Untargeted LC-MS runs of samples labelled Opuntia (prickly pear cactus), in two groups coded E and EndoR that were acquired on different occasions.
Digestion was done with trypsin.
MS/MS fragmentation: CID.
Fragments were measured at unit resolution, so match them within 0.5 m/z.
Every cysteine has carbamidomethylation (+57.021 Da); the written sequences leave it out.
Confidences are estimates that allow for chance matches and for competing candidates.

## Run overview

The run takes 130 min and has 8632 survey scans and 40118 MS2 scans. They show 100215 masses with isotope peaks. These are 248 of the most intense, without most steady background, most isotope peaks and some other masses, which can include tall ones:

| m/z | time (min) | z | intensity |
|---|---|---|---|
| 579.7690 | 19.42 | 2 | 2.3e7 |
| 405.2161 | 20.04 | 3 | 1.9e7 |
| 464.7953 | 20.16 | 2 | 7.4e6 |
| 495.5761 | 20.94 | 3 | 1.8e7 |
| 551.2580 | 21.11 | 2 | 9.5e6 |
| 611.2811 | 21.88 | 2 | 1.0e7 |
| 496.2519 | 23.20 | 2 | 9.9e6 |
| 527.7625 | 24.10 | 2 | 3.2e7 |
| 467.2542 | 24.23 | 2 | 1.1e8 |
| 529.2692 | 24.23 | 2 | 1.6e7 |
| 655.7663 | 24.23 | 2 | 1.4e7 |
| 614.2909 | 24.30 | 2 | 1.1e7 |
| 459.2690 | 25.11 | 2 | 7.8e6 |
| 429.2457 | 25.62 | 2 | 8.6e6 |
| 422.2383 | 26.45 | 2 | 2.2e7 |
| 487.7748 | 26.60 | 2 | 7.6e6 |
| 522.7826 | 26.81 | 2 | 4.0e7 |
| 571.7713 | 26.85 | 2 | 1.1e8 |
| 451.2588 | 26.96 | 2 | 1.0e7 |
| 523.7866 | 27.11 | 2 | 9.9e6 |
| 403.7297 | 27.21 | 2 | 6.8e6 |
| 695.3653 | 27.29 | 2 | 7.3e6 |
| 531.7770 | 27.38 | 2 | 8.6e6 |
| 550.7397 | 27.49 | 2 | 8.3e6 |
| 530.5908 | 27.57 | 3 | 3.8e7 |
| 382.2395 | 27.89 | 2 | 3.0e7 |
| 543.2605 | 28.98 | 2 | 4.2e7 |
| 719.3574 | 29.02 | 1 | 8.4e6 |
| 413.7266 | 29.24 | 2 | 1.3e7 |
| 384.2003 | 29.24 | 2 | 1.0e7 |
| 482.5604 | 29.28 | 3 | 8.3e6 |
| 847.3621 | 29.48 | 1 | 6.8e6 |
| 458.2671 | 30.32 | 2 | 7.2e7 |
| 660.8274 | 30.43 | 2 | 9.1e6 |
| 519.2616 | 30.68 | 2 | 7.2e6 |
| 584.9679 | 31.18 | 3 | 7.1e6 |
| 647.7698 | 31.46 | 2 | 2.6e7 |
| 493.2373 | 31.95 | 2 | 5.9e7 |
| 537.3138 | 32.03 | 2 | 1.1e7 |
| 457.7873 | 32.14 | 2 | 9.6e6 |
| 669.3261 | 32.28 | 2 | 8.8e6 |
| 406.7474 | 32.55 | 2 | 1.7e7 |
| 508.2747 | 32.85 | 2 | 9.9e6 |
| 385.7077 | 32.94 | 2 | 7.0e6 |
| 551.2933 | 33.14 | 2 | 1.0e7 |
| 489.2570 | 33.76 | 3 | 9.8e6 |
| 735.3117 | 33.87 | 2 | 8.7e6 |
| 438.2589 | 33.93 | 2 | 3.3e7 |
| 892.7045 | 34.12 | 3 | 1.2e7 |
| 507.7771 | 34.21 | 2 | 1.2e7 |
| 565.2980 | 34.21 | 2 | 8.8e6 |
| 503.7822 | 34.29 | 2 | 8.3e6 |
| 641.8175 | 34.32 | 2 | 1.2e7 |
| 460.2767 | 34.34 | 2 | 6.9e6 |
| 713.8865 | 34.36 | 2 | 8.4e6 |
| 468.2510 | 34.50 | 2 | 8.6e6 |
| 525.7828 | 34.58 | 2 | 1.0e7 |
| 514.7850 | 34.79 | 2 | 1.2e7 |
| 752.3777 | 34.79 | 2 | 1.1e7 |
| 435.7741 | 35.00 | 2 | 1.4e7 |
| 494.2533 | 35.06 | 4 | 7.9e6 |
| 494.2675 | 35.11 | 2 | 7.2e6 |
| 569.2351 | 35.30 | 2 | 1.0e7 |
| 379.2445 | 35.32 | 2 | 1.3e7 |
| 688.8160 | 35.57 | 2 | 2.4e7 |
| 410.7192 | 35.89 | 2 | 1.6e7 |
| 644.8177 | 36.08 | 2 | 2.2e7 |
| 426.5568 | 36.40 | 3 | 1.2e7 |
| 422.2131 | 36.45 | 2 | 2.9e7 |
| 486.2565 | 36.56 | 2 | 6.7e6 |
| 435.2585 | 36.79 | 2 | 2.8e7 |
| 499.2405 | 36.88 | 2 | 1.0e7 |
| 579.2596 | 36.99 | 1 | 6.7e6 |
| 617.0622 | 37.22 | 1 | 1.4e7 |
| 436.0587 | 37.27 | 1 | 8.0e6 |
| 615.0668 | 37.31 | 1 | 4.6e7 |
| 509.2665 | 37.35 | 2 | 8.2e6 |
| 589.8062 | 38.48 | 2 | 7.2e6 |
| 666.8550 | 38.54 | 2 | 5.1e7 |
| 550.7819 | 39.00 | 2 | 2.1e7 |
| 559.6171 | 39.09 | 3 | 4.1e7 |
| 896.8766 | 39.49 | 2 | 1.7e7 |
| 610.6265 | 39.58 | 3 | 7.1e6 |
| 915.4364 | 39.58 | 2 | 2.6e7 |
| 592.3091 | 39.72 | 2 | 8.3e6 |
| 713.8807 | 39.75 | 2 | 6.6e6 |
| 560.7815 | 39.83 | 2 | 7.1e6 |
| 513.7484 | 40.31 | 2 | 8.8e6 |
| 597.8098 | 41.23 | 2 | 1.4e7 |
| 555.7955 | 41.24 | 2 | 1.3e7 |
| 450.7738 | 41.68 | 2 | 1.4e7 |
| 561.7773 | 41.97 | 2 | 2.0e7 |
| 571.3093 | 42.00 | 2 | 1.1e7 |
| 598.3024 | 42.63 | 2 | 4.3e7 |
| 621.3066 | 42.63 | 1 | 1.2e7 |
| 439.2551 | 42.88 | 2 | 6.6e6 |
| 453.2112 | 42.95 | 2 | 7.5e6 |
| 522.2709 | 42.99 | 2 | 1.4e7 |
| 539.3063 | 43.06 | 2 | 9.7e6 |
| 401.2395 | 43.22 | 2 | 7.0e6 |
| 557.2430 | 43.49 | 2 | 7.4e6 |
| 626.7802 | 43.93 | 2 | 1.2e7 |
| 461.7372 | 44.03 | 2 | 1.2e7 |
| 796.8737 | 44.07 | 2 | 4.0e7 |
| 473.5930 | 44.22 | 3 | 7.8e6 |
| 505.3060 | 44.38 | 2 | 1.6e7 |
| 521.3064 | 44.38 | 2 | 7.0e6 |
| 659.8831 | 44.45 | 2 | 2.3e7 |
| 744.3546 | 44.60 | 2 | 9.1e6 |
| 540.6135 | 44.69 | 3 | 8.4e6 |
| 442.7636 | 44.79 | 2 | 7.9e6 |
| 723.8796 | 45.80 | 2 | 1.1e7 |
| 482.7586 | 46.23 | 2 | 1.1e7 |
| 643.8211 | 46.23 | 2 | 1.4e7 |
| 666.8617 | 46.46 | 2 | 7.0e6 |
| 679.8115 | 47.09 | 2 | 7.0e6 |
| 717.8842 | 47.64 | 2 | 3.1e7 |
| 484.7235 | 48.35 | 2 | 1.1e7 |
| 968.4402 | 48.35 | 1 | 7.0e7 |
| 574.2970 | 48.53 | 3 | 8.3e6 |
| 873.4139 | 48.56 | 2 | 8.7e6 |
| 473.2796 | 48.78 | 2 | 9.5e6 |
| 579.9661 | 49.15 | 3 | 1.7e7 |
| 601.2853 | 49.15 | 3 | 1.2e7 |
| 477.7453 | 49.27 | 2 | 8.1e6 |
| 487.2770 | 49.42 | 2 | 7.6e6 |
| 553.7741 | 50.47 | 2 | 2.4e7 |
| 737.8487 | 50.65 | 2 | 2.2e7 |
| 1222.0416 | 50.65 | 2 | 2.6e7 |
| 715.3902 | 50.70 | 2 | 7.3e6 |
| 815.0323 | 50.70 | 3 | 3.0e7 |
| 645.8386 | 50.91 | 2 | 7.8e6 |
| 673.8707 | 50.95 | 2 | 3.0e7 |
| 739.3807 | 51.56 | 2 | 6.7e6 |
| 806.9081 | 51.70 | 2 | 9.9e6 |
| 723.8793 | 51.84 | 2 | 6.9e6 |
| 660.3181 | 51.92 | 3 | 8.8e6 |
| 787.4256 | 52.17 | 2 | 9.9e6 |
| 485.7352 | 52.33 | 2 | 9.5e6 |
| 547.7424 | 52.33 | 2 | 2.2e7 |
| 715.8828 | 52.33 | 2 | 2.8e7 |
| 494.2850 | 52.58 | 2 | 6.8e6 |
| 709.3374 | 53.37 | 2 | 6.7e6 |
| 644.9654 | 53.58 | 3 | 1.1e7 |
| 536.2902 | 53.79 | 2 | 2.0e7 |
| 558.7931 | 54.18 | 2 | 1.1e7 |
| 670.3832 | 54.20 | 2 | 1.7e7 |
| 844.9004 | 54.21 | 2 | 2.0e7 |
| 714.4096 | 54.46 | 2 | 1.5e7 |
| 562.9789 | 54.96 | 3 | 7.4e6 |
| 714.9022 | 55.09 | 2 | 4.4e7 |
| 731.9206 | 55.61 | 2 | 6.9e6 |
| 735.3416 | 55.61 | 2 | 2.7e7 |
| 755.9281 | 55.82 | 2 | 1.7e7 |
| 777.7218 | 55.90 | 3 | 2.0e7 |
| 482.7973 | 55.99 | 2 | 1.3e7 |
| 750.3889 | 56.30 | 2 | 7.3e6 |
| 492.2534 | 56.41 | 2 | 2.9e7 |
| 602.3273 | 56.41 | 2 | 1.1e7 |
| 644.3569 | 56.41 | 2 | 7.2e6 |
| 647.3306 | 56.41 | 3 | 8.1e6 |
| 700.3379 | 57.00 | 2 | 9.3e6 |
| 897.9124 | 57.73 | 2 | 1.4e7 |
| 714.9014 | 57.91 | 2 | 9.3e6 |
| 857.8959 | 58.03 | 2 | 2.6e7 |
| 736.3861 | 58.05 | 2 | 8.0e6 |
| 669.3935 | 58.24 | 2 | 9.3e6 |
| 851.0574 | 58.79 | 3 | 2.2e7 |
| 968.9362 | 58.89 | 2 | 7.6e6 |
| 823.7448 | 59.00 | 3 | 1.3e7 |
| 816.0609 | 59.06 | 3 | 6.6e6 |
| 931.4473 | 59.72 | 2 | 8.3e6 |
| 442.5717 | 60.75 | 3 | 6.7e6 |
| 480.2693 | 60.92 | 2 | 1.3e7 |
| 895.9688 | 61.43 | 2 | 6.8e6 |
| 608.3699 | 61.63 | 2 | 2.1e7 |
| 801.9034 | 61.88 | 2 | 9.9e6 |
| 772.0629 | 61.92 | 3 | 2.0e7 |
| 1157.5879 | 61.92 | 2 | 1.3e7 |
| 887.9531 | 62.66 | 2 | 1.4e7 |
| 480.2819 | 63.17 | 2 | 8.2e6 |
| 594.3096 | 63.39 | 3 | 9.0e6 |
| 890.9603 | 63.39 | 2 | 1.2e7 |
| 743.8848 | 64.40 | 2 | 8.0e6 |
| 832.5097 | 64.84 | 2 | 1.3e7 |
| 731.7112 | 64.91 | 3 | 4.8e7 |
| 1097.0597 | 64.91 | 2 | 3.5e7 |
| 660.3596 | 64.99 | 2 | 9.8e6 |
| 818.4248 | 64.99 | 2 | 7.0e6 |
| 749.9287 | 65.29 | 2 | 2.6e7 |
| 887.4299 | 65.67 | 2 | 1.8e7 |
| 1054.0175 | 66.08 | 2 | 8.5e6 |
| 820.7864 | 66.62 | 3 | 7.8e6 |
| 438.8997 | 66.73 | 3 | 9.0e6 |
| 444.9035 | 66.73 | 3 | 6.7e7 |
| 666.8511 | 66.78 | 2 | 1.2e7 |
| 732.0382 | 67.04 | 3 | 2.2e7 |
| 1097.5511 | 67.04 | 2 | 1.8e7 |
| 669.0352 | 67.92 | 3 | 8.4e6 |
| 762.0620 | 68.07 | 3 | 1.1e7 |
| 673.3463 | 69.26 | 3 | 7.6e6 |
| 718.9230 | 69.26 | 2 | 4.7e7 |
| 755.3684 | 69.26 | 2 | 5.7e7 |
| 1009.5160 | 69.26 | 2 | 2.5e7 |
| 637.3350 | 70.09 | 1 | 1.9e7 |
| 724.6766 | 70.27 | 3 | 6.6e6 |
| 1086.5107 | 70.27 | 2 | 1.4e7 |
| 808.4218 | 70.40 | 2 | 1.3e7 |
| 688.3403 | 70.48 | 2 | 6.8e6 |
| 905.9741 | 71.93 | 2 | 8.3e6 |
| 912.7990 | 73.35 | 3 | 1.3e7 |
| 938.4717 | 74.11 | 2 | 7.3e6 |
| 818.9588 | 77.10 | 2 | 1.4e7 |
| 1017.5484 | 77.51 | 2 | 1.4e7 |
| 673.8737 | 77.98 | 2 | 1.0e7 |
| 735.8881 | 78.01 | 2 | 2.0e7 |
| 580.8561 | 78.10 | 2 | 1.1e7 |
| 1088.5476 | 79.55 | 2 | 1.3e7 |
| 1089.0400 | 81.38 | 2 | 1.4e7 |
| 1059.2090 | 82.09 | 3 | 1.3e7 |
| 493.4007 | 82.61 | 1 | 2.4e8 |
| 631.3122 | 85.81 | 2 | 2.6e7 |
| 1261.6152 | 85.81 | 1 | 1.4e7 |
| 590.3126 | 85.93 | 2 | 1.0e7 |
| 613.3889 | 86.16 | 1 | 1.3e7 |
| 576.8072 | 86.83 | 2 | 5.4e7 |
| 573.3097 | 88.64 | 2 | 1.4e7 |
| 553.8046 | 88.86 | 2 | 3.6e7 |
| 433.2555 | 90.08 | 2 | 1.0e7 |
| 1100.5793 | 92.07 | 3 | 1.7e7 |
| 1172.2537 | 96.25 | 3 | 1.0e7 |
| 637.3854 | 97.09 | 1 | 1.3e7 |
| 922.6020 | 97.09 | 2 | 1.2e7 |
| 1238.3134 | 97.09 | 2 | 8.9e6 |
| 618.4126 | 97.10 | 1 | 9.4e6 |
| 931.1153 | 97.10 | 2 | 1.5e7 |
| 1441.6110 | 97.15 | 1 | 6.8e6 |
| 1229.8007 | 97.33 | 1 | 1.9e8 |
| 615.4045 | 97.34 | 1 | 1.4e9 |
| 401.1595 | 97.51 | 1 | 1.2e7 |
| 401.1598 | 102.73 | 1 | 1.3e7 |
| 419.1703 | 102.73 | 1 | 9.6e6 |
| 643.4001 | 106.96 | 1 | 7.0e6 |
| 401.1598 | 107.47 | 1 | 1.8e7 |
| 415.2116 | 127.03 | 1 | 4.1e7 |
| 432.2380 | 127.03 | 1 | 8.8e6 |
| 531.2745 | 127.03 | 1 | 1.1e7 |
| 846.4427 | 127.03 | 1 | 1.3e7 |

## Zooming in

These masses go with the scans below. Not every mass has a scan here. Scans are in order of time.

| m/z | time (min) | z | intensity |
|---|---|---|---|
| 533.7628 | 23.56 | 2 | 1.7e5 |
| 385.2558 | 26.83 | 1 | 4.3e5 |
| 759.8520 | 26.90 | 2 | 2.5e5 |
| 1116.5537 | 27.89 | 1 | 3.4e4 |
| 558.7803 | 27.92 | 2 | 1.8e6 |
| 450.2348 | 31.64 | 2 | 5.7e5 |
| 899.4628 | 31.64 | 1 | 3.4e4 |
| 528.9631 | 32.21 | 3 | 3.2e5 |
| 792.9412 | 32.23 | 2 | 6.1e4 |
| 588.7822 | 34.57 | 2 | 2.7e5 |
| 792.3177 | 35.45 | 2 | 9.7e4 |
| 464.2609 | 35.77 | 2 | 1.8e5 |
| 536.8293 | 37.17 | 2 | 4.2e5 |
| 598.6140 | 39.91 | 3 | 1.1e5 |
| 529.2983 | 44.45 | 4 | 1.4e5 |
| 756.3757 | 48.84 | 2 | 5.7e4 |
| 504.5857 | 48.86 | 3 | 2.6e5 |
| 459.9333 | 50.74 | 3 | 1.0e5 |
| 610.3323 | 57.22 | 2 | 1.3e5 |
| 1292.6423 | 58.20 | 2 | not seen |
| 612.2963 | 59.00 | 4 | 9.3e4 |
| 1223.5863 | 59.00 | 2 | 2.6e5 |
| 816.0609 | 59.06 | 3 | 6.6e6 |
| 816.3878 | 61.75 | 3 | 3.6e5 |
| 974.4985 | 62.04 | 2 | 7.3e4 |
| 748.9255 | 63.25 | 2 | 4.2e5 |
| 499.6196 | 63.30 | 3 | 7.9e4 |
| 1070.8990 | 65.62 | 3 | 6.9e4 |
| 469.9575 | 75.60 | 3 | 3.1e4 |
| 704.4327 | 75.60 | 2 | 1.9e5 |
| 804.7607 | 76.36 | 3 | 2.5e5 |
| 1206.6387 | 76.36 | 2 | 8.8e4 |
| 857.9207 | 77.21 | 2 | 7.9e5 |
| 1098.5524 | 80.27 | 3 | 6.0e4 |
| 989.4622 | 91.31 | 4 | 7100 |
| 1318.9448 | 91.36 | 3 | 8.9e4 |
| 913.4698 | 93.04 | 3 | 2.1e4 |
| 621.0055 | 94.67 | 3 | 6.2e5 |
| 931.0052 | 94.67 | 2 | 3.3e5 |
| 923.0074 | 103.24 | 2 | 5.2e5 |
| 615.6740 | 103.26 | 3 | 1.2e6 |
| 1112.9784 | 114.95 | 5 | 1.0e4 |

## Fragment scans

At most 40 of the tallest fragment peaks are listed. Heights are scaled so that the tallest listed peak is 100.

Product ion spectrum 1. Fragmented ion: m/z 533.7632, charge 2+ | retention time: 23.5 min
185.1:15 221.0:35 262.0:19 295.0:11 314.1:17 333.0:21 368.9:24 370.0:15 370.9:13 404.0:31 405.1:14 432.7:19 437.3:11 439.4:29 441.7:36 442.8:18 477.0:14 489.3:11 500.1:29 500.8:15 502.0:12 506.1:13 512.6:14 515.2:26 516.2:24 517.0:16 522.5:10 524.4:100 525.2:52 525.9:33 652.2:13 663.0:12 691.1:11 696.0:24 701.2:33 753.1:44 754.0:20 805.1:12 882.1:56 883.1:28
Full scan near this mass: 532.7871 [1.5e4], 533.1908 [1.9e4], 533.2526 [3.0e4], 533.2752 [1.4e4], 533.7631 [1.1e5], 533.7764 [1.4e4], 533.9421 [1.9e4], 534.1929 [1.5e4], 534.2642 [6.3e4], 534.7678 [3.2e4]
Labelled peaks:
262.0 y2 +SR
333.0 y3 +A
404.0 y4 +A
696.0 y6 +YE
753.1 y7 +G
882.1 y8 +E
441.7 y8++
477.0 y9++ +A
185.1 b2 +IA
314.1 b3 +E
663.0 b6 +GYE
805.1 b8 +AA
524.4 p-H2O++
754.0 y7 isotope
883.1 y8 isotope
Proposed sequence: IAEGYEAASR [high]

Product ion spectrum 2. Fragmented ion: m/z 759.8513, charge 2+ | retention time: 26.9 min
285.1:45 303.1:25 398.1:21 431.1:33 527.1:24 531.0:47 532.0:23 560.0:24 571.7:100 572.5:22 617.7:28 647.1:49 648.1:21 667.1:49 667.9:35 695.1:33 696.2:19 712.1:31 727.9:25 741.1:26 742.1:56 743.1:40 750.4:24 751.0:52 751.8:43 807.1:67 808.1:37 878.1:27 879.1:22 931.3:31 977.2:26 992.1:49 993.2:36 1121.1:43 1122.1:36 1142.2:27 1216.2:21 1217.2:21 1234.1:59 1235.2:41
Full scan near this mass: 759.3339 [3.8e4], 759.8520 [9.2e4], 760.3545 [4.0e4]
Labelled peaks:
303.1 y3 +GAR
431.1 y4 +Q
560.0 y5 +E
647.1 y6 +S
807.1 y7 +C
878.1 y8 +A
992.1 y9 +N
1121.1 y10 +E
1234.1 y11 +L
617.7 y11++
667.1 y12++ +V
285.1 b3 +NAV
398.1 b4 +L
527.1 b5 +E
712.1 b7 +NA
1216.2 b11
1217.2 y11-NH3
751.0 p-H2O++
648.1 y6 isotope
808.1 y7 isotope
993.2 y9 isotope
1122.1 y10 isotope
1235.2 y11 isotope
Proposed sequence: NAVLENACSEQGAR [high]

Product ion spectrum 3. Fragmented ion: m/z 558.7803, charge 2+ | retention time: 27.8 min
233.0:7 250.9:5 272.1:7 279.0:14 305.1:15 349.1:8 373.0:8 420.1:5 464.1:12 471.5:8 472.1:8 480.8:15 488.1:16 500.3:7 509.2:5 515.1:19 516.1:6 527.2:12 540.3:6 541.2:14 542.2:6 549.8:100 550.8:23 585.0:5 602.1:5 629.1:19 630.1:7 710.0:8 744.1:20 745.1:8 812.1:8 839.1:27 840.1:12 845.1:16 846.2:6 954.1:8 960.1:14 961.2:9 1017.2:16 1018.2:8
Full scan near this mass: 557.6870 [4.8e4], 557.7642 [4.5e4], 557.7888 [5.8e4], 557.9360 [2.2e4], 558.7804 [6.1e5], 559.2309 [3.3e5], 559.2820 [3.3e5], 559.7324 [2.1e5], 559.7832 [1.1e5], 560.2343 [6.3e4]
Labelled peaks:
305.1 y3 +GTK
515.1 y5 +PL
629.1 y6 +N
744.1 y7 +D
845.1 y8 +T
960.1 y9 +D
480.8 y9++
1017.2 y10 +G
509.2 y10++
272.1 b3 +VGD
373.0 b4 +T
488.1 b5 +D
602.1 b6 +N
812.1 b8 +PL
585.0 b6-NH3
549.8 p-H2O++
516.1 y5 isotope
630.1 y6 isotope
745.1 y7 isotope
846.2 y8 isotope
961.2 y9 isotope
1018.2 y10 isotope
Proposed sequence: VGDTDNPLGTK [high]

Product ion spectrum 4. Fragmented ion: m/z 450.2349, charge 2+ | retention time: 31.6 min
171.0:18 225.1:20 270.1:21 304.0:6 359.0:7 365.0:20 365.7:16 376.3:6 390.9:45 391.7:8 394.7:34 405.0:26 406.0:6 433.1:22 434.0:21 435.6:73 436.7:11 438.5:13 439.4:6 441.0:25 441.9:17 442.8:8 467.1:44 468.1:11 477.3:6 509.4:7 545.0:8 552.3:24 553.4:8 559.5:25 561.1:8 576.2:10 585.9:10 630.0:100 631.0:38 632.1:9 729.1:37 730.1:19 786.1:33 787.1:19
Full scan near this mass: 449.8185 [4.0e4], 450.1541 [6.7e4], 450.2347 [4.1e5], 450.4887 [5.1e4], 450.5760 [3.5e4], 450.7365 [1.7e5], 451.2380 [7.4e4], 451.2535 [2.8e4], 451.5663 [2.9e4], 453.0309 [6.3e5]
Labelled peaks:
304.0 y2 +ER
467.1 y3 +Y
630.0 y4 +Y
729.1 y5 +V
365.0 y5++
786.1 y6 +G
171.0 b2 +IG
270.1 b3 +V
433.1 b4 +Y
441.0 p-H2O++
468.1 y3 isotope
631.0 y4 isotope
730.1 y5 isotope
787.1 y6 isotope
Proposed sequence: IGVYYER [high]

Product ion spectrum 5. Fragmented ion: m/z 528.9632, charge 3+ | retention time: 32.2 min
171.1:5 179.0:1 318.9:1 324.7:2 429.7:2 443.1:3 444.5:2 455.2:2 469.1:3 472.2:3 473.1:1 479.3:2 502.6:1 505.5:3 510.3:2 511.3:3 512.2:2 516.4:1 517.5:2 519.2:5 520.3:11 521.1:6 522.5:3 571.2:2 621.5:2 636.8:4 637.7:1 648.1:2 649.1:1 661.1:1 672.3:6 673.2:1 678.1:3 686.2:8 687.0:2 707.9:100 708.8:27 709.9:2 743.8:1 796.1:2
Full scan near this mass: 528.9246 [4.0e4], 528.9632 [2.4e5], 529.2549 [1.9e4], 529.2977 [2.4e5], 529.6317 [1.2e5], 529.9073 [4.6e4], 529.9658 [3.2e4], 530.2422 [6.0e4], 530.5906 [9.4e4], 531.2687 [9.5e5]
Labelled peaks:
429.7 y7++
522.5 y9++ +GK
636.8 y11++ +ND
672.3 y12++ +A
707.9 y13++ +A
505.5 y14+++ +V
171.1 b2 +AV
Proposed sequence: AVAANDGKPLPLYQK [high]

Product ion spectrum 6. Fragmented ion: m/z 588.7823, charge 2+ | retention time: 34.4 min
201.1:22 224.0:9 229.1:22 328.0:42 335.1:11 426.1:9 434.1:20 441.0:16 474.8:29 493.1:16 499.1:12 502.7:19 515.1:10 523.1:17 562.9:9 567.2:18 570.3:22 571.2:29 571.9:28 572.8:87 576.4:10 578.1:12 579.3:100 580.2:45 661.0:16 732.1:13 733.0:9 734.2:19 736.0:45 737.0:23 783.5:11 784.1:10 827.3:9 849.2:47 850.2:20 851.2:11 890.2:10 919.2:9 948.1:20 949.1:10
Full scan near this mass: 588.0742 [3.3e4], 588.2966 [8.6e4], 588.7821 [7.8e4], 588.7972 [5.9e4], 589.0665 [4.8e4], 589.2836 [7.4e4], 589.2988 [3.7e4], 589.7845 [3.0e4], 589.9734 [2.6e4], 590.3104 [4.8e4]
Labelled peaks:
493.1 y4
736.0 y6 +NE
849.2 y7 +I
948.1 y8 +V
474.8 y8++
229.1 b2 +DL
328.0 b3 +V
441.0 b4 +I
827.3 b7-NH3
201.1 a2 or y2-NH3
579.3 p-H2O++
737.0 y6 isotope
850.2 y7 isotope
949.1 y8 isotope
Proposed sequence: DLVINECDAK [fairly high]

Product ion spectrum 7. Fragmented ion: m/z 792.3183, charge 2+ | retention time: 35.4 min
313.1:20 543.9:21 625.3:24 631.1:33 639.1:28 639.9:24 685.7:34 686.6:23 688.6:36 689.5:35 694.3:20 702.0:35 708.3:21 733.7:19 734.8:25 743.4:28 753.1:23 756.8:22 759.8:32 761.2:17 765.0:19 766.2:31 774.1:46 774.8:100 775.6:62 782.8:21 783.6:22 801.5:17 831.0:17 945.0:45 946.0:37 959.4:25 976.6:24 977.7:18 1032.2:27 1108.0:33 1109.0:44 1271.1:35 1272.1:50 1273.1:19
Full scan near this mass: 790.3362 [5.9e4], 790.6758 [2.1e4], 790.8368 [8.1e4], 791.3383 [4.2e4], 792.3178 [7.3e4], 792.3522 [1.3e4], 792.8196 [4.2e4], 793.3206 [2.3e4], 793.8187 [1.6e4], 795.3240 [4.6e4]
Labelled peaks: none made
Proposed sequence: unknown

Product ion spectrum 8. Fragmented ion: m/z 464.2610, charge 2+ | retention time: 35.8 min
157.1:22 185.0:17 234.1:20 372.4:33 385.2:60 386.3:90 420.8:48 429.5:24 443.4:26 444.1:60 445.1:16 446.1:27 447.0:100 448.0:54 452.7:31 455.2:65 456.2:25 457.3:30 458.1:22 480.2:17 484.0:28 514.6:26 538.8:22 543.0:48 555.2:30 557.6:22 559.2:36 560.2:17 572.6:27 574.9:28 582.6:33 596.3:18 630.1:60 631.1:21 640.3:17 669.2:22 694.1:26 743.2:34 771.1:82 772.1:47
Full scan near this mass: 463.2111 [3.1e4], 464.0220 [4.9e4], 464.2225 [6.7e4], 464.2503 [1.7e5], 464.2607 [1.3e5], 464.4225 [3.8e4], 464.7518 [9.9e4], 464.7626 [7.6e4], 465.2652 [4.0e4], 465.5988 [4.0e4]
Labelled peaks:
234.1 y2 +SK
444.1 y4 +PL
559.2 y5 +D
630.1 y6 +A
743.2 y7 +L
372.4 y7++
420.8 y8++ +P
185.0 b2 +SP
484.0 b5 +LAD
694.1 b7 +PL
455.2 p-H2O++
445.1 y4 isotope
560.2 y5 isotope
631.1 y6 isotope
Proposed sequence: SPLADPLSK [high]

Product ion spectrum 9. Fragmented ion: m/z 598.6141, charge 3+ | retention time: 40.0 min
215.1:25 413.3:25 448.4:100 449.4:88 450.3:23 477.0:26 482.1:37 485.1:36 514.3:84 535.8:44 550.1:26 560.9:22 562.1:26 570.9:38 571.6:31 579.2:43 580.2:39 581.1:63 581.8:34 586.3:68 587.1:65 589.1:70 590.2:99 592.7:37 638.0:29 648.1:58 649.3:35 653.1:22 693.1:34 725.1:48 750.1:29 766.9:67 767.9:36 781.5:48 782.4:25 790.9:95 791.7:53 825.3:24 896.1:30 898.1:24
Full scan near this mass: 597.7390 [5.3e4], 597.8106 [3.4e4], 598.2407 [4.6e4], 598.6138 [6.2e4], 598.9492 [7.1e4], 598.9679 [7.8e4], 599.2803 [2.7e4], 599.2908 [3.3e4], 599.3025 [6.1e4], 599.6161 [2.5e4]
Labelled peaks:
653.1 y5
485.1 y8++ +AMN
825.3 b8
413.3 b8++
514.3 b10++ +AM
571.6 b11++ +N
693.1 b13++ +DE
766.9 b14++ +F
592.7 p-H2O+++
Proposed sequence: AIHTAPAYAMNDEFSR [fairly high]

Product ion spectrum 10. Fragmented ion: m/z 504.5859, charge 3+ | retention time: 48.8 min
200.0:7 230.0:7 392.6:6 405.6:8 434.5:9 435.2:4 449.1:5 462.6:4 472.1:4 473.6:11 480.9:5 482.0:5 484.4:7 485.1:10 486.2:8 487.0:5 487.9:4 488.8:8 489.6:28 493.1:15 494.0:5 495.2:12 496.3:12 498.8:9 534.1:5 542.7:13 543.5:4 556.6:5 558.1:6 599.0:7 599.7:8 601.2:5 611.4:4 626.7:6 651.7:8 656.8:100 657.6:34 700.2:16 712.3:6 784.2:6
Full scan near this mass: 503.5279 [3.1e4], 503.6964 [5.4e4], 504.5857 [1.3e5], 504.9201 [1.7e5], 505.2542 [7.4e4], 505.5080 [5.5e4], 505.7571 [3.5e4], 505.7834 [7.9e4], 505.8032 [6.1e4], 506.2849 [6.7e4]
Labelled peaks:
542.7 y9++
656.8 y11++ +DL
200.0 b2 +AQ
Proposed sequence: AQDLAGNMWQHLK [high]

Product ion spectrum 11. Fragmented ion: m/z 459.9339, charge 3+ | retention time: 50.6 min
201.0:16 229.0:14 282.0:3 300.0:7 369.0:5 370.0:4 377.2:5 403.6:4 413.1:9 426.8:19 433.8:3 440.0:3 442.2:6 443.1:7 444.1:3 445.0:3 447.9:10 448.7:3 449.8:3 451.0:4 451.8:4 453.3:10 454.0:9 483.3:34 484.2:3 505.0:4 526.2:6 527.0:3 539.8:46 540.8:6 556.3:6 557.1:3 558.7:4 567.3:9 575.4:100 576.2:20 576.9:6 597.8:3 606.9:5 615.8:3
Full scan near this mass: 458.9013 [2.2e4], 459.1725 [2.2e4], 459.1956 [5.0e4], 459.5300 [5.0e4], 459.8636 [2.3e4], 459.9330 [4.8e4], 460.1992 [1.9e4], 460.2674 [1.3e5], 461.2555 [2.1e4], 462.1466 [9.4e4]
Labelled peaks:
377.2 y7++
426.8 y8++ +V
483.3 y9++ +L
539.8 y10++ +I
575.4 y11++ +A
229.0 b2 +DL
300.0 b3 +A
413.1 b4 +I
526.2 b5 +L
201.0 a2
454.0 p-H2O+++
Proposed sequence: DLAILVHGPSVTR [fairly high]

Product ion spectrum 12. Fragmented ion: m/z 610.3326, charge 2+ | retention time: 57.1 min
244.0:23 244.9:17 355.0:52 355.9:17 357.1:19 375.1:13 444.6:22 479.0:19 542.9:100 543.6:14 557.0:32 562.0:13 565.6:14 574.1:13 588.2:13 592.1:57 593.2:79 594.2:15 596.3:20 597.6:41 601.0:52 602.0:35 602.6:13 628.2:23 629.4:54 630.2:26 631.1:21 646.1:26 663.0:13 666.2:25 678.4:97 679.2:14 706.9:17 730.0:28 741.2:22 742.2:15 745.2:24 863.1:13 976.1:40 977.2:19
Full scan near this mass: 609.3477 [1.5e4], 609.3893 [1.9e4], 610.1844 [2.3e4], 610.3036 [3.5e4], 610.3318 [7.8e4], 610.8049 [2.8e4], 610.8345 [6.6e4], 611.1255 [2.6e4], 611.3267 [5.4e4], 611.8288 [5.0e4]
Labelled peaks:
244.0 y2 +PK
357.1 y3 +I
628.2 y6 +ATV
741.2 y7 +L
244.9 b2 +DE
479.0 b4 +AY
592.1 b5 +L
663.0 b6 +A
863.1 b8 +TV
574.1 b5-H2O
601.0 p-H2O++
Proposed sequence: DEAYLATVIPK [high]

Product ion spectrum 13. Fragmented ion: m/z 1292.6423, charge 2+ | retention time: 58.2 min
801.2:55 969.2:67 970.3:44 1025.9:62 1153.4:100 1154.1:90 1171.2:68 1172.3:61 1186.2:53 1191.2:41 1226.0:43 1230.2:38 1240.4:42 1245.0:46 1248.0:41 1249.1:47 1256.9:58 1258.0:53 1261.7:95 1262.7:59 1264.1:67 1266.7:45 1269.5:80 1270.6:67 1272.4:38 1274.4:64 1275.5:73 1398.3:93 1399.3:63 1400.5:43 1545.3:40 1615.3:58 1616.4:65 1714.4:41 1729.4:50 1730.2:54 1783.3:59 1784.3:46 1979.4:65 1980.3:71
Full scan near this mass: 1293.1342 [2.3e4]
Labelled peaks:
969.2 y10
801.2 y8 or b8
1025.9 y20++ or b20++
970.3 y10 isotope
Proposed sequence: TAVVYAPVDDKQEQAPAPVASLEAD [fairly high]

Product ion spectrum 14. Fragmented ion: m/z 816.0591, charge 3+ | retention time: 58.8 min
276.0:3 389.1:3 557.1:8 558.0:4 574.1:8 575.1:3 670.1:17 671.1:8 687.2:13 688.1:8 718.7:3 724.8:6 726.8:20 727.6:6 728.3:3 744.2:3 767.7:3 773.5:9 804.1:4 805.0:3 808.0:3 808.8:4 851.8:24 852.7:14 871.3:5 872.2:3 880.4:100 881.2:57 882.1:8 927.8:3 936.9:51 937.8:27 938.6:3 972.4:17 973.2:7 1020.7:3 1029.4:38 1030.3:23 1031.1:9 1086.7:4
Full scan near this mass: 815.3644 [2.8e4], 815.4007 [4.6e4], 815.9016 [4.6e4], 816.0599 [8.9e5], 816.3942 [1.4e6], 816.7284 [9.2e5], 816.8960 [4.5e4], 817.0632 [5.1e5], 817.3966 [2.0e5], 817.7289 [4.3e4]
Labelled peaks:
726.8 y14++
851.8 y16++ +SY
880.4 y17++ +G
936.9 y18++ +L
972.4 y19++ +A
1029.4 y20++ +N
773.5 y22+++ +FI
276.0 b3 +GAF
389.1 b4 +I
574.1 b6 +NA
575.1 b6 isotope
Proposed sequence: GAFINALGSYPQFGTSGSSDDAKR [fairly high]

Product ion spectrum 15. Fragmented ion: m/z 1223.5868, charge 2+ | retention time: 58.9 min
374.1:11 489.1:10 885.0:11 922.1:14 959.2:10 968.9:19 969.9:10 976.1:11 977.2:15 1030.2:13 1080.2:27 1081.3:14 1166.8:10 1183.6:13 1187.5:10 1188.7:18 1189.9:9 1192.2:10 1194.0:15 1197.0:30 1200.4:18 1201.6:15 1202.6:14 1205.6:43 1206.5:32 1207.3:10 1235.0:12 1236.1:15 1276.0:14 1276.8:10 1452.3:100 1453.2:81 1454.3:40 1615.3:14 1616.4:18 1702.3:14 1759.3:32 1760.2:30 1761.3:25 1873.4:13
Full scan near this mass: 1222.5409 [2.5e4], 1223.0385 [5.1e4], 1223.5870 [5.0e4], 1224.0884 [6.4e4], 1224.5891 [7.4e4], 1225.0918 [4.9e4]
Labelled peaks:
374.1 y3 +AKR
489.1 y4 +D
922.1 y9
1080.2 y11 +GT
1452.3 y14 +PQF
1615.3 y15 +Y
1702.3 y16 +S
976.1 b10-H2O
977.2 b10-NH3
1081.3 y11 isotope
1453.2 y14 isotope
Proposed sequence: GAFINALGSYPQFGTSGSSDDAKR [fairly high]

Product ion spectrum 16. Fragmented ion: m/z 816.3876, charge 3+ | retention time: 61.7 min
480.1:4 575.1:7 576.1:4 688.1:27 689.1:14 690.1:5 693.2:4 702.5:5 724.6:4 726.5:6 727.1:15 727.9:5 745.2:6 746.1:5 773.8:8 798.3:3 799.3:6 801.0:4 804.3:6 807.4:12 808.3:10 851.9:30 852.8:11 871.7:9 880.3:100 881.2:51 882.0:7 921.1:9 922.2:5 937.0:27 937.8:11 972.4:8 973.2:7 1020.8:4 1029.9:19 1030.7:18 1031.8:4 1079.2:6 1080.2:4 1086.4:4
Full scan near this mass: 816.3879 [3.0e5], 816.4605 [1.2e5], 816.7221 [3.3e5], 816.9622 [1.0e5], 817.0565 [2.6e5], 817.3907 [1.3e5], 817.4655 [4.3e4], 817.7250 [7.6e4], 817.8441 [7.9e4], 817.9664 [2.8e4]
Compared with scan 14, the neutral mass is about 0.99 Da heavier. Shared peaks include that scan's y16++, y17++, y18++, y19++, y20++ and y22+++.
Labelled peaks:
851.9 y16++
880.3 y17++ +G
937.0 y18++ +L
972.4 y19++ +A
1029.9 y20++ +N[Deamidated]
1086.4 y21++ +I
773.8 y22+++ +F
575.1 b6
688.1 b7 +L
745.2 b8 +G
727.1 b8-H2O or y14++
871.7 y17-NH3++ or y17-H2O++
689.1 b7 isotope
Proposed sequence: GAFIN[Deamidated]ALGSYPQFGTSGSSDDAKR [fairly high]

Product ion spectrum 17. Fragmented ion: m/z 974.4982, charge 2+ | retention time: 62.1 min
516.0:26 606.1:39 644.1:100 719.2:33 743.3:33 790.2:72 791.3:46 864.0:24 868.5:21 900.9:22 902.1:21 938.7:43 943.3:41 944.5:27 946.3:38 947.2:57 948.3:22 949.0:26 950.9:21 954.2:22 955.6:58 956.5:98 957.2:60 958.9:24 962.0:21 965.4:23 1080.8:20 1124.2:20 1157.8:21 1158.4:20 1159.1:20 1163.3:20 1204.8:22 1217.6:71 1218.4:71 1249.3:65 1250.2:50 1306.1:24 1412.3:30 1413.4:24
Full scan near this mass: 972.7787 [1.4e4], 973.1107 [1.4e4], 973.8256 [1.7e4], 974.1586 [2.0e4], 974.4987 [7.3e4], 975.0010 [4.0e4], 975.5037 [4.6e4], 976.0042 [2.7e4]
Labelled peaks:
606.1 y6
719.2 y7 +L
790.2 y8 +A
946.3 y10 +GV
1249.3 y13 +SDT
900.9 y18++
1158.4 b11
965.4 p-H2O++
791.3 y8 isotope
1250.2 y13 isotope
Proposed sequence: FSISTYSDTGVALTSTAVK [fairly high]

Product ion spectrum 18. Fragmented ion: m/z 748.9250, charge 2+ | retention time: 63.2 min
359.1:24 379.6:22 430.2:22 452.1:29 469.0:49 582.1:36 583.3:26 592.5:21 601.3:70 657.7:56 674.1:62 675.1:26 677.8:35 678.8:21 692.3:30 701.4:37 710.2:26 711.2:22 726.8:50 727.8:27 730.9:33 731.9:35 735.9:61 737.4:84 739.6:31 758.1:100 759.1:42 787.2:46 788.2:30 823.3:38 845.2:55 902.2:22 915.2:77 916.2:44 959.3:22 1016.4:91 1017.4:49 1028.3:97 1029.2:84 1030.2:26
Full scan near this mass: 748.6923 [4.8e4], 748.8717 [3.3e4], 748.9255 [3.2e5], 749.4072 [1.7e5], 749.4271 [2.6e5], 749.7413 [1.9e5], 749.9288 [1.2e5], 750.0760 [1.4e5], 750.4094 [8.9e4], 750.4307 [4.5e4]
Labelled peaks:
359.1 y3 +ALR
430.2 y4 +A
674.1 y6 +DE
787.2 y7 +I
915.2 y8 +Q
1028.3 y9 +I
677.8 y12++ +INV
469.0 b5
582.1 b6 +I
710.2 b7 +Q
823.3 b8 +I
452.1 b5-NH3
692.3 b7-H2O
739.6 p-H2O++
675.1 y6 isotope
788.2 y7 isotope
916.2 y8 isotope
Proposed sequence: AAINVIQIDEAALR [high]

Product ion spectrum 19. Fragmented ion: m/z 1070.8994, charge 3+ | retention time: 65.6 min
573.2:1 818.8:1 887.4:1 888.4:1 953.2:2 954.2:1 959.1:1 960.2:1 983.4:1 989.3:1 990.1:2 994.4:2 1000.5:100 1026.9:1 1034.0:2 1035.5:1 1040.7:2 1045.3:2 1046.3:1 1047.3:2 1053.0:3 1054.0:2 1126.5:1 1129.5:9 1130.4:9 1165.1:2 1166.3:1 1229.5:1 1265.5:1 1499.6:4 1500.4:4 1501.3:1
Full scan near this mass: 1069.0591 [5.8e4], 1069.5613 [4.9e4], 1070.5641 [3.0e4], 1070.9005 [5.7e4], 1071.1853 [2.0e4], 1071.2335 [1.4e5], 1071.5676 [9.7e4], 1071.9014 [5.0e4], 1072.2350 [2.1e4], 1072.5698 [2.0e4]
Labelled peaks:
1165.1 y22++
1499.6 y28++
1000.5 y28+++
1129.5 b11-H2O or y21++
Proposed sequence: IVPENEAEAPPPPIKPSDEQISLADVDVIK [low]

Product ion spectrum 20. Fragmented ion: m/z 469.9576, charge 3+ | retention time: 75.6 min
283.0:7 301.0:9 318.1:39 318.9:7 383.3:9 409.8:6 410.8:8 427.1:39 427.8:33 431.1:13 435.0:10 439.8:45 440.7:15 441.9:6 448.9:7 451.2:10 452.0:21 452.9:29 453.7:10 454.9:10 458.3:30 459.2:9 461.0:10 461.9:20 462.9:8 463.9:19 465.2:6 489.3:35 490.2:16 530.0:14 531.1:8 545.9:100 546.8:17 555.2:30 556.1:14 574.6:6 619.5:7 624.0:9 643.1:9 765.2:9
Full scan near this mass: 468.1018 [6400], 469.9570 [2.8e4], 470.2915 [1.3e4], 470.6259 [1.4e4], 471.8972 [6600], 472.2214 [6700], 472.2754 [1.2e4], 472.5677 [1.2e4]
Labelled peaks:
318.1 y3 +GNK
431.1 y4 +L
530.0 y5 +V
643.1 y6 +L
427.1 y8++ +PL
555.2 b6
765.2 b8 +PL
383.3 b8++
439.8 b9++ +L
489.3 b10++ +V
545.9 b11++ +L
574.6 b12++ +G
301.0 y3-NH3
463.9 p-H2O+++
556.1 b6 isotope
Proposed sequence: PSLSGIPLLVLGNK [high]

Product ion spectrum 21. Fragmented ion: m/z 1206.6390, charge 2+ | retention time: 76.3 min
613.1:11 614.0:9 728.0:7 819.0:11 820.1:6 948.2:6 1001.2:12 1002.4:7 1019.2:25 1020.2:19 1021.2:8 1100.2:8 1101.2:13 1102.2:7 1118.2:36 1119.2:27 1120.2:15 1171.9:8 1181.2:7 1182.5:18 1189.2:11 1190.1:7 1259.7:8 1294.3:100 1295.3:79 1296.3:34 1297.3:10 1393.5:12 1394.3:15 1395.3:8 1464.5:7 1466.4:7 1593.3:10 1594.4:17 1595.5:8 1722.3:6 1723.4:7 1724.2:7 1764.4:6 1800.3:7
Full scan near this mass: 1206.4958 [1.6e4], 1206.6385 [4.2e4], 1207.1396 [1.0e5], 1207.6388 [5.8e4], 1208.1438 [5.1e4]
Labelled peaks:
613.1 y6
728.0 y7 +D
1294.3 y12
1393.5 y13 +V
1464.5 y14 +A
819.0 b8
948.2 b9 +E
1019.2 b10 +A
1118.2 b11 +V
1001.2 b10-H2O
1100.2 b11-H2O
820.1 b8 isotope
1020.2 b10 isotope
1119.2 b11 isotope
1295.3 y12 isotope
Proposed sequence: SYADVIAVEAVPIDQIDPAAVQK [fairly high]

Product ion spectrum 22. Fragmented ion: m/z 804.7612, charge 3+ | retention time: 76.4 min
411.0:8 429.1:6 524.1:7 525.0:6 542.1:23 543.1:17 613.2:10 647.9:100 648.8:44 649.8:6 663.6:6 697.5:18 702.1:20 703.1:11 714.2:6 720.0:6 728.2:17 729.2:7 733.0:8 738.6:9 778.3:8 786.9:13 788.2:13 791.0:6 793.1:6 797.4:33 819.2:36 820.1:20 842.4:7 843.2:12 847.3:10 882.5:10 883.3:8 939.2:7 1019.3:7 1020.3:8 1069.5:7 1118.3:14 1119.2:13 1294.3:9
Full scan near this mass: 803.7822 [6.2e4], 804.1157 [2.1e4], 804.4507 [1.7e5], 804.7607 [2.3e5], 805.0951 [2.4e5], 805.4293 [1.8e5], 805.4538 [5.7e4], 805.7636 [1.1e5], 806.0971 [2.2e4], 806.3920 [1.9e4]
Same neutral mass as scan 21, at another charge and at about the same time. Shared peaks include that scan's b8, b10, b11, y6 and y7.
Labelled peaks:
613.2 y6
728.2 y7 +D
647.9 y12++
697.5 y13++ +V
733.0 y14++ +A
797.4 y15++ +E
847.3 y16++ +V
882.5 y17++ +A
720.0 b7
819.2 b8 +V
1019.3 b10 +EA
1118.3 b11 +V
843.2 b16++
1069.5 b21++
788.2 y15-H2O++
702.1 b7-H2O
703.1 b7-H2O isotope
729.2 y7 isotope
820.1 b8 isotope
Proposed sequence: SYADVIAVEAVPIDQIDPAAVQK [fairly high]

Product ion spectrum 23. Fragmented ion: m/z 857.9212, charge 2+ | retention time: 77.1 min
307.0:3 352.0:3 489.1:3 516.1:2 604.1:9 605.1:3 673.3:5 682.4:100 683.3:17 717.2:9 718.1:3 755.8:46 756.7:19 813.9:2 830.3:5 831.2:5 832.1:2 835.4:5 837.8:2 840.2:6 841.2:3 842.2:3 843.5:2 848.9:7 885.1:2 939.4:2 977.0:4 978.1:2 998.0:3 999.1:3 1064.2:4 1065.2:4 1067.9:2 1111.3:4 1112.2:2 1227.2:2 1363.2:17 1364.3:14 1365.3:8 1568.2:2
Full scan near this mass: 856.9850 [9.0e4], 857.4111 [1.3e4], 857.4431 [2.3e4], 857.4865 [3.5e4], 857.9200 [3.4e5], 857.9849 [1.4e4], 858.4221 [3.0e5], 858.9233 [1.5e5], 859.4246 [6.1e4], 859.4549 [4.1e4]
Labelled peaks:
489.1 y4
604.1 y5 +D
717.2 y6 +L
830.3 y7 +L
1064.2 y9 +SF
1363.2 y12 +PSD
682.4 y12++
755.8 y13++ +F
352.0 b3 +GFF
885.1 b8
998.0 b9 +L
1111.3 b10 +L
673.3 y12-H2O++
848.9 p-H2O++
605.1 y5 isotope
718.1 y6 isotope
1112.2 b10 isotope
1364.3 y12 isotope
Proposed sequence: GFFPSDSFLLDNVEK [high]

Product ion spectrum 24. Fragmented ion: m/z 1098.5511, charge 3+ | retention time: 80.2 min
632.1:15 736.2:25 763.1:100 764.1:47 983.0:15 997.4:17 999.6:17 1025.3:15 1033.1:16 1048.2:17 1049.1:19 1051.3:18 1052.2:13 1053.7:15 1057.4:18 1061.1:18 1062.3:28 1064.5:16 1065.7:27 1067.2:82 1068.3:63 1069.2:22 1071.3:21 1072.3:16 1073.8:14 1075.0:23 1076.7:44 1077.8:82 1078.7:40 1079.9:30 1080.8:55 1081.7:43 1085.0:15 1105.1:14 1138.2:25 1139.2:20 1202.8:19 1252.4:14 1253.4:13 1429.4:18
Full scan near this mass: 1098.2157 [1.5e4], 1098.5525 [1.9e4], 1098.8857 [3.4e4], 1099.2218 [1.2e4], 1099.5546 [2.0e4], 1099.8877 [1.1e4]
Labelled peaks:
736.2 y6
1067.2 y9 +PYA
1138.2 y10 +A
997.4 y17++
1048.2 y18++ +T
1202.8 y22++
1077.8 b21++
1429.4 b28++
632.1 y5-NH3
1068.3 y9 isotope
1139.2 y10 isotope
Proposed sequence: TSLQSLGSNPAAATQWVQTNVAPYASNVNFR isolated at M+1 [low]

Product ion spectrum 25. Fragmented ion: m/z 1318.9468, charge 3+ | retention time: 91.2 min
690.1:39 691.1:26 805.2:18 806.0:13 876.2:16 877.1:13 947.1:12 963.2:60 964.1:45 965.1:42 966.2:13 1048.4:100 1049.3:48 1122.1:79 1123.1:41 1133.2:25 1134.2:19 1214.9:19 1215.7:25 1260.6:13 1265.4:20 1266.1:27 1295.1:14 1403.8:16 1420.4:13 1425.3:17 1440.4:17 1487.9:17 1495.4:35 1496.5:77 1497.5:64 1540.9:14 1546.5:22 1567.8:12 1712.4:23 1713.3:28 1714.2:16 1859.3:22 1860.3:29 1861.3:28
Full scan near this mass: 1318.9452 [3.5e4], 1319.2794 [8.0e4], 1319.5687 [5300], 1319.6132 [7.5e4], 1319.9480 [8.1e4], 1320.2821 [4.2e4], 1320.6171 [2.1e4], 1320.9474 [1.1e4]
Labelled peaks:
690.1 y6
805.2 y7 +D
876.2 y8 +A
963.2 y9 +S
1133.2 y11 +GL
1420.4 y14 +DTA
1048.4 y20++
1122.1 y21++ +F
1214.9 y23++ +GE
1265.4 y24++ +T
1403.8 y26++ +YL
1495.4 y28++ +PS
1546.5 y29++ +T
1425.3 b13
1712.4 b16 +TGE
1440.4 b27++
1496.5 b28++ +L
947.1 b9-H2O
964.1 y9 isotope
1134.2 y11 isotope
1713.3 b16 isotope
Proposed sequence: YLGPFSAQTPSYLTGEFPGDYGWDTAGLSADPEAFAR [fairly high]

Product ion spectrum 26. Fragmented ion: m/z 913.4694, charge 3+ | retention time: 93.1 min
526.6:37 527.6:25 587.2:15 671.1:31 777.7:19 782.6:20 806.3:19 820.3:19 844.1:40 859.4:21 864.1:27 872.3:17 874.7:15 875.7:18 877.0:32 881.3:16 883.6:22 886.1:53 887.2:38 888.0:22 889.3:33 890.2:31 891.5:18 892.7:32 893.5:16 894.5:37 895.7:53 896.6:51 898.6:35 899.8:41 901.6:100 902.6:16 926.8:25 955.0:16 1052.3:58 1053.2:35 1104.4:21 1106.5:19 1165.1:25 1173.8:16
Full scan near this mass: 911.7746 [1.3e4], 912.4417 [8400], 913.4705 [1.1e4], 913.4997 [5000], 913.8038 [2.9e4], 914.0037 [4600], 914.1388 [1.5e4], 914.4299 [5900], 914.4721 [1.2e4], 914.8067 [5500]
Labelled peaks:
671.1 y5
955.0 y9
1052.3 y10 +P
526.6 y10++
820.3 y16++
926.8 y18++ +TI
886.1 b9
844.1 b17++
892.7 b18++ +P
881.3 y8-NH3
887.2 b9 isotope
1053.2 y10 isotope
Proposed sequence: TALDSIDGITIGSLDDVPGGAVTTFFR [low]

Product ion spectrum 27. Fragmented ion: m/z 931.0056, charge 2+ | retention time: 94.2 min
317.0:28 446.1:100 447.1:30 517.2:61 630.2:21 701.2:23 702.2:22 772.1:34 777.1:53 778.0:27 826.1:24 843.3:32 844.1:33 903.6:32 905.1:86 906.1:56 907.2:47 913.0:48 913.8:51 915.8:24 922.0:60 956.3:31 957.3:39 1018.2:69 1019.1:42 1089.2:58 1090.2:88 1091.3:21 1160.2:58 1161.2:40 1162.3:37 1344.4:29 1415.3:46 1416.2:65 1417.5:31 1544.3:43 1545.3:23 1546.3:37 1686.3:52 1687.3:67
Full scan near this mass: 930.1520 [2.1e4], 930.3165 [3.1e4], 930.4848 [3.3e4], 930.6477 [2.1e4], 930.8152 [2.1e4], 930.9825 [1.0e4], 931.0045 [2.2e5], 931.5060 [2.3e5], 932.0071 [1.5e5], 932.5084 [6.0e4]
Labelled peaks:
317.0 y3 +AAR
446.1 y4 +E
517.2 y5 +A
630.2 y6 +I
777.1 y7 +M[Oxidation]
905.1 y8 +Q
1018.2 y9 +I
1089.2 y10 +A
1160.2 y11 +A
701.2 b6
772.1 b7 +A
843.3 b8 +A
956.3 b9 +I
1344.4 b12 +QM[Oxidation]I
1415.3 b13 +A
826.1 b8-NH3
922.0 p-H2O++
778.0 y7 isotope
906.1 y8 isotope
1019.1 y9 isotope
1161.2 y11 isotope
Proposed sequence: QAQFLLAAIQM[Oxidation]IAEAAR [high]

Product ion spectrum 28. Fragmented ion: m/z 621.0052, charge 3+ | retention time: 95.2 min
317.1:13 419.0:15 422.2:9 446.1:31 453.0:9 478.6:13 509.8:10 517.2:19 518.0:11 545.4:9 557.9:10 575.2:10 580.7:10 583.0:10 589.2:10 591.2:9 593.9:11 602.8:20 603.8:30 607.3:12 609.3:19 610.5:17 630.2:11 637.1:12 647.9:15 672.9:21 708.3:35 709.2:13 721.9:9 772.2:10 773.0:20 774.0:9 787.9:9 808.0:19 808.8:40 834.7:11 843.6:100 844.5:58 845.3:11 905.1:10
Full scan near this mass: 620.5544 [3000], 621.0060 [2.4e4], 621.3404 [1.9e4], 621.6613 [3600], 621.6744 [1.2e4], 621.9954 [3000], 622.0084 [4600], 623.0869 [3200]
Same neutral mass as scan 27, in a different charge state. Recurring here: that scan's y3, y4, y5 and y6.
Labelled peaks:
317.1 y3 +AAR
446.1 y4 +E
517.2 y5 +A
630.2 y6 +I
509.8 y9++ +IQM[Oxidation]
545.4 y10++ +A
580.7 y11++ +A
422.2 b8++
672.9 b12++
708.3 b13++ +A
773.0 b14++ +E
808.8 b15++ +A
843.6 b16++ or b8
Proposed sequence: QAQFLLAAIQM[Oxidation]IAEAAR [high]

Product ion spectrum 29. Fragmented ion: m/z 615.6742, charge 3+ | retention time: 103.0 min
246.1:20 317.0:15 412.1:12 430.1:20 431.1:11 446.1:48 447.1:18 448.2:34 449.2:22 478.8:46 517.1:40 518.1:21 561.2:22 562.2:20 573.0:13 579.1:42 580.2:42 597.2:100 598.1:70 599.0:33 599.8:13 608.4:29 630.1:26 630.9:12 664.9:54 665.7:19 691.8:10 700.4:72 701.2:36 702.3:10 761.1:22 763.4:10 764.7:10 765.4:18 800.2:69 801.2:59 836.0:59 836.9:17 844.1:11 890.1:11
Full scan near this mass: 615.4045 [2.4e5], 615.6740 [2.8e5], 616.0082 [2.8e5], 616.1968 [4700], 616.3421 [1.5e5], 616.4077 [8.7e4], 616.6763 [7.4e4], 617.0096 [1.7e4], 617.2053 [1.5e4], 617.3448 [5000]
Relative to scan 28, this peptide measures about 15.99 Da lighter. Recurring here: scan 28's y3, y4, y5 and y6. Shifted by that mass, divided by the ion's charge: that scan's b12++ to 664.9, b13++ to 700.4, b14++ to 764.7, y11++ to 573.0.
Labelled peaks:
246.1 y2 +AR
317.0 y3 +A
446.1 y4 +E
517.1 y5 +A
630.1 y6 +I
761.1 y7 +M
573.0 y11++
478.8 b9++
608.4 b11++ +QM
664.9 b12++ +I
700.4 b13++ +A
764.7 b14++ +E
800.2 b15++ +A
836.0 b16++ +A
447.1 y4 isotope
630.9 y6 isotope
Proposed sequence: QAQFLLAAIQMIAEAAR [fairly high]

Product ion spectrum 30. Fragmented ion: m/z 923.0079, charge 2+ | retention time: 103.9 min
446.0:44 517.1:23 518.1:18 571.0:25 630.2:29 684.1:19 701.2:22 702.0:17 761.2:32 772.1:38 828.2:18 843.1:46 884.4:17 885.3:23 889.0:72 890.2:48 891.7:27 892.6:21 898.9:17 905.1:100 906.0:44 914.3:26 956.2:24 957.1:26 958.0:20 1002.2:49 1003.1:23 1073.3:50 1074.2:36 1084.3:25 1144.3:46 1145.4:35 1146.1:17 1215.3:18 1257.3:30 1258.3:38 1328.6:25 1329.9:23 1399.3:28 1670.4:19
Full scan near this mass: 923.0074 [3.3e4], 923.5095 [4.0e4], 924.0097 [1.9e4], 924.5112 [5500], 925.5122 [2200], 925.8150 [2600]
Same neutral mass as scan 29, in a different charge state. Shared peaks include that scan's y4, y5, y6 and y7.
Labelled peaks:
446.0 y4
517.1 y5 +A
630.2 y6 +I
761.2 y7 +M
889.0 y8 +Q
1002.2 y9 +I
1073.3 y10 +A
1144.3 y11 +A
1257.3 y12 +L
701.2 b6
772.1 b7 +A
843.1 b8 +A
956.2 b9 +I
1084.3 b10 +Q
1215.3 b11 +M
1328.6 b12 +I
1399.3 b13 +A
571.0 b5-NH3
684.1 b6-NH3
1003.1 y9 isotope
1074.2 y10 isotope
1145.4 y11 isotope
Proposed sequence: QAQFLLAAIQMIAEAAR [high]

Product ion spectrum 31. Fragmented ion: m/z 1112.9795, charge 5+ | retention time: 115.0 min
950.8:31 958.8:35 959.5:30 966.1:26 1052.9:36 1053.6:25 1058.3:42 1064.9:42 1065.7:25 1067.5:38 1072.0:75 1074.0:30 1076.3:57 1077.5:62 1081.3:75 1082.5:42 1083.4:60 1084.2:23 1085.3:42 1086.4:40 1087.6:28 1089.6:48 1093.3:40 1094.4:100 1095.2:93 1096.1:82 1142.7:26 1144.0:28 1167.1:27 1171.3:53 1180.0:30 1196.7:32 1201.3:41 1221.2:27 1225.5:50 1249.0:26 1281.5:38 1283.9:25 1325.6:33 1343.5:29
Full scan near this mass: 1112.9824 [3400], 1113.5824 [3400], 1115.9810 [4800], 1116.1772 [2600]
Labelled peaks: none made
Proposed sequence: unknown

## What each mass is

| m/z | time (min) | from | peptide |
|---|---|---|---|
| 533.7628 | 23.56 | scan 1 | IAEGYEAASR |
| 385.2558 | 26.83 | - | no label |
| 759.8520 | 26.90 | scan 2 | NAVLENACSEQGAR |
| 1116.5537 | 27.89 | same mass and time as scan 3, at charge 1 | VGDTDNPLGTK |
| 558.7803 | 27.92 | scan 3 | VGDTDNPLGTK |
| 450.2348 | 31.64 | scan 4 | IGVYYER |
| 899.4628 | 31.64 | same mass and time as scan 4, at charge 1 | IGVYYER |
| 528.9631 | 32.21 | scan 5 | AVAANDGKPLPLYQK |
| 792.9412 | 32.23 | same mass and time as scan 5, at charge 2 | AVAANDGKPLPLYQK |
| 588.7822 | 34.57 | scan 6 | DLVINECDAK |
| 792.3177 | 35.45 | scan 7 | no label |
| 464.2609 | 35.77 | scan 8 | SPLADPLSK |
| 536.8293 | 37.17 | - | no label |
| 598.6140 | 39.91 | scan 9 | AIHTAPAYAMNDEFSR |
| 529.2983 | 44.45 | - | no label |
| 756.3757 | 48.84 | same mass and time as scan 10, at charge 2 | AQDLAGNMWQHLK |
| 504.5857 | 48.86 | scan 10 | AQDLAGNMWQHLK |
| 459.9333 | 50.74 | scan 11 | DLAILVHGPSVTR |
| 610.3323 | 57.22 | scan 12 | DEAYLATVIPK |
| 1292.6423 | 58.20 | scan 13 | TAVVYAPVDDKQEQAPAPVASLEAD |
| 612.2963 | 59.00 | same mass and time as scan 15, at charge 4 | GAFINALGSYPQFGTSGSSDDAKR |
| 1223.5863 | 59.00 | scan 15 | GAFINALGSYPQFGTSGSSDDAKR |
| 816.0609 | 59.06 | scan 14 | GAFINALGSYPQFGTSGSSDDAKR |
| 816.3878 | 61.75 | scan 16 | GAFIN[Deamidated]ALGSYPQFGTSGSSDDAKR |
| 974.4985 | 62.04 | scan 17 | FSISTYSDTGVALTSTAVK |
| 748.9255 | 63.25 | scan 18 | AAINVIQIDEAALR |
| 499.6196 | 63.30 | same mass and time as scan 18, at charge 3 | AAINVIQIDEAALR |
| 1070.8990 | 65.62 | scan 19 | IVPENEAEAPPPPIKPSDEQISLADVDVIK (uncertain) |
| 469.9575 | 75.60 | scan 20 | PSLSGIPLLVLGNK |
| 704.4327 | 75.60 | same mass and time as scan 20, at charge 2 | PSLSGIPLLVLGNK |
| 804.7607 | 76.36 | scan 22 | SYADVIAVEAVPIDQIDPAAVQK |
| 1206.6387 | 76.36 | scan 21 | SYADVIAVEAVPIDQIDPAAVQK |
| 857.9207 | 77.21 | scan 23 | GFFPSDSFLLDNVEK |
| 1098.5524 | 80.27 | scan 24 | TSLQSLGSNPAAATQWVQTNVAPYASNVNFR isolated at M+1 (uncertain) |
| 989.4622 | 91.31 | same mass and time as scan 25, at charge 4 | YLGPFSAQTPSYLTGEFPGDYGWDTAGLSADPEAFAR |
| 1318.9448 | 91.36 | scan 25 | YLGPFSAQTPSYLTGEFPGDYGWDTAGLSADPEAFAR |
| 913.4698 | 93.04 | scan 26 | TALDSIDGITIGSLDDVPGGAVTTFFR (uncertain) |
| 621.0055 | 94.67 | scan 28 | QAQFLLAAIQM[Oxidation]IAEAAR |
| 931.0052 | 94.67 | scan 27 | QAQFLLAAIQM[Oxidation]IAEAAR |
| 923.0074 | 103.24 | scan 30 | QAQFLLAAIQMIAEAAR |
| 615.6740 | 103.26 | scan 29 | QAQFLLAAIQMIAEAAR |
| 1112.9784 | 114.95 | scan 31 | no label |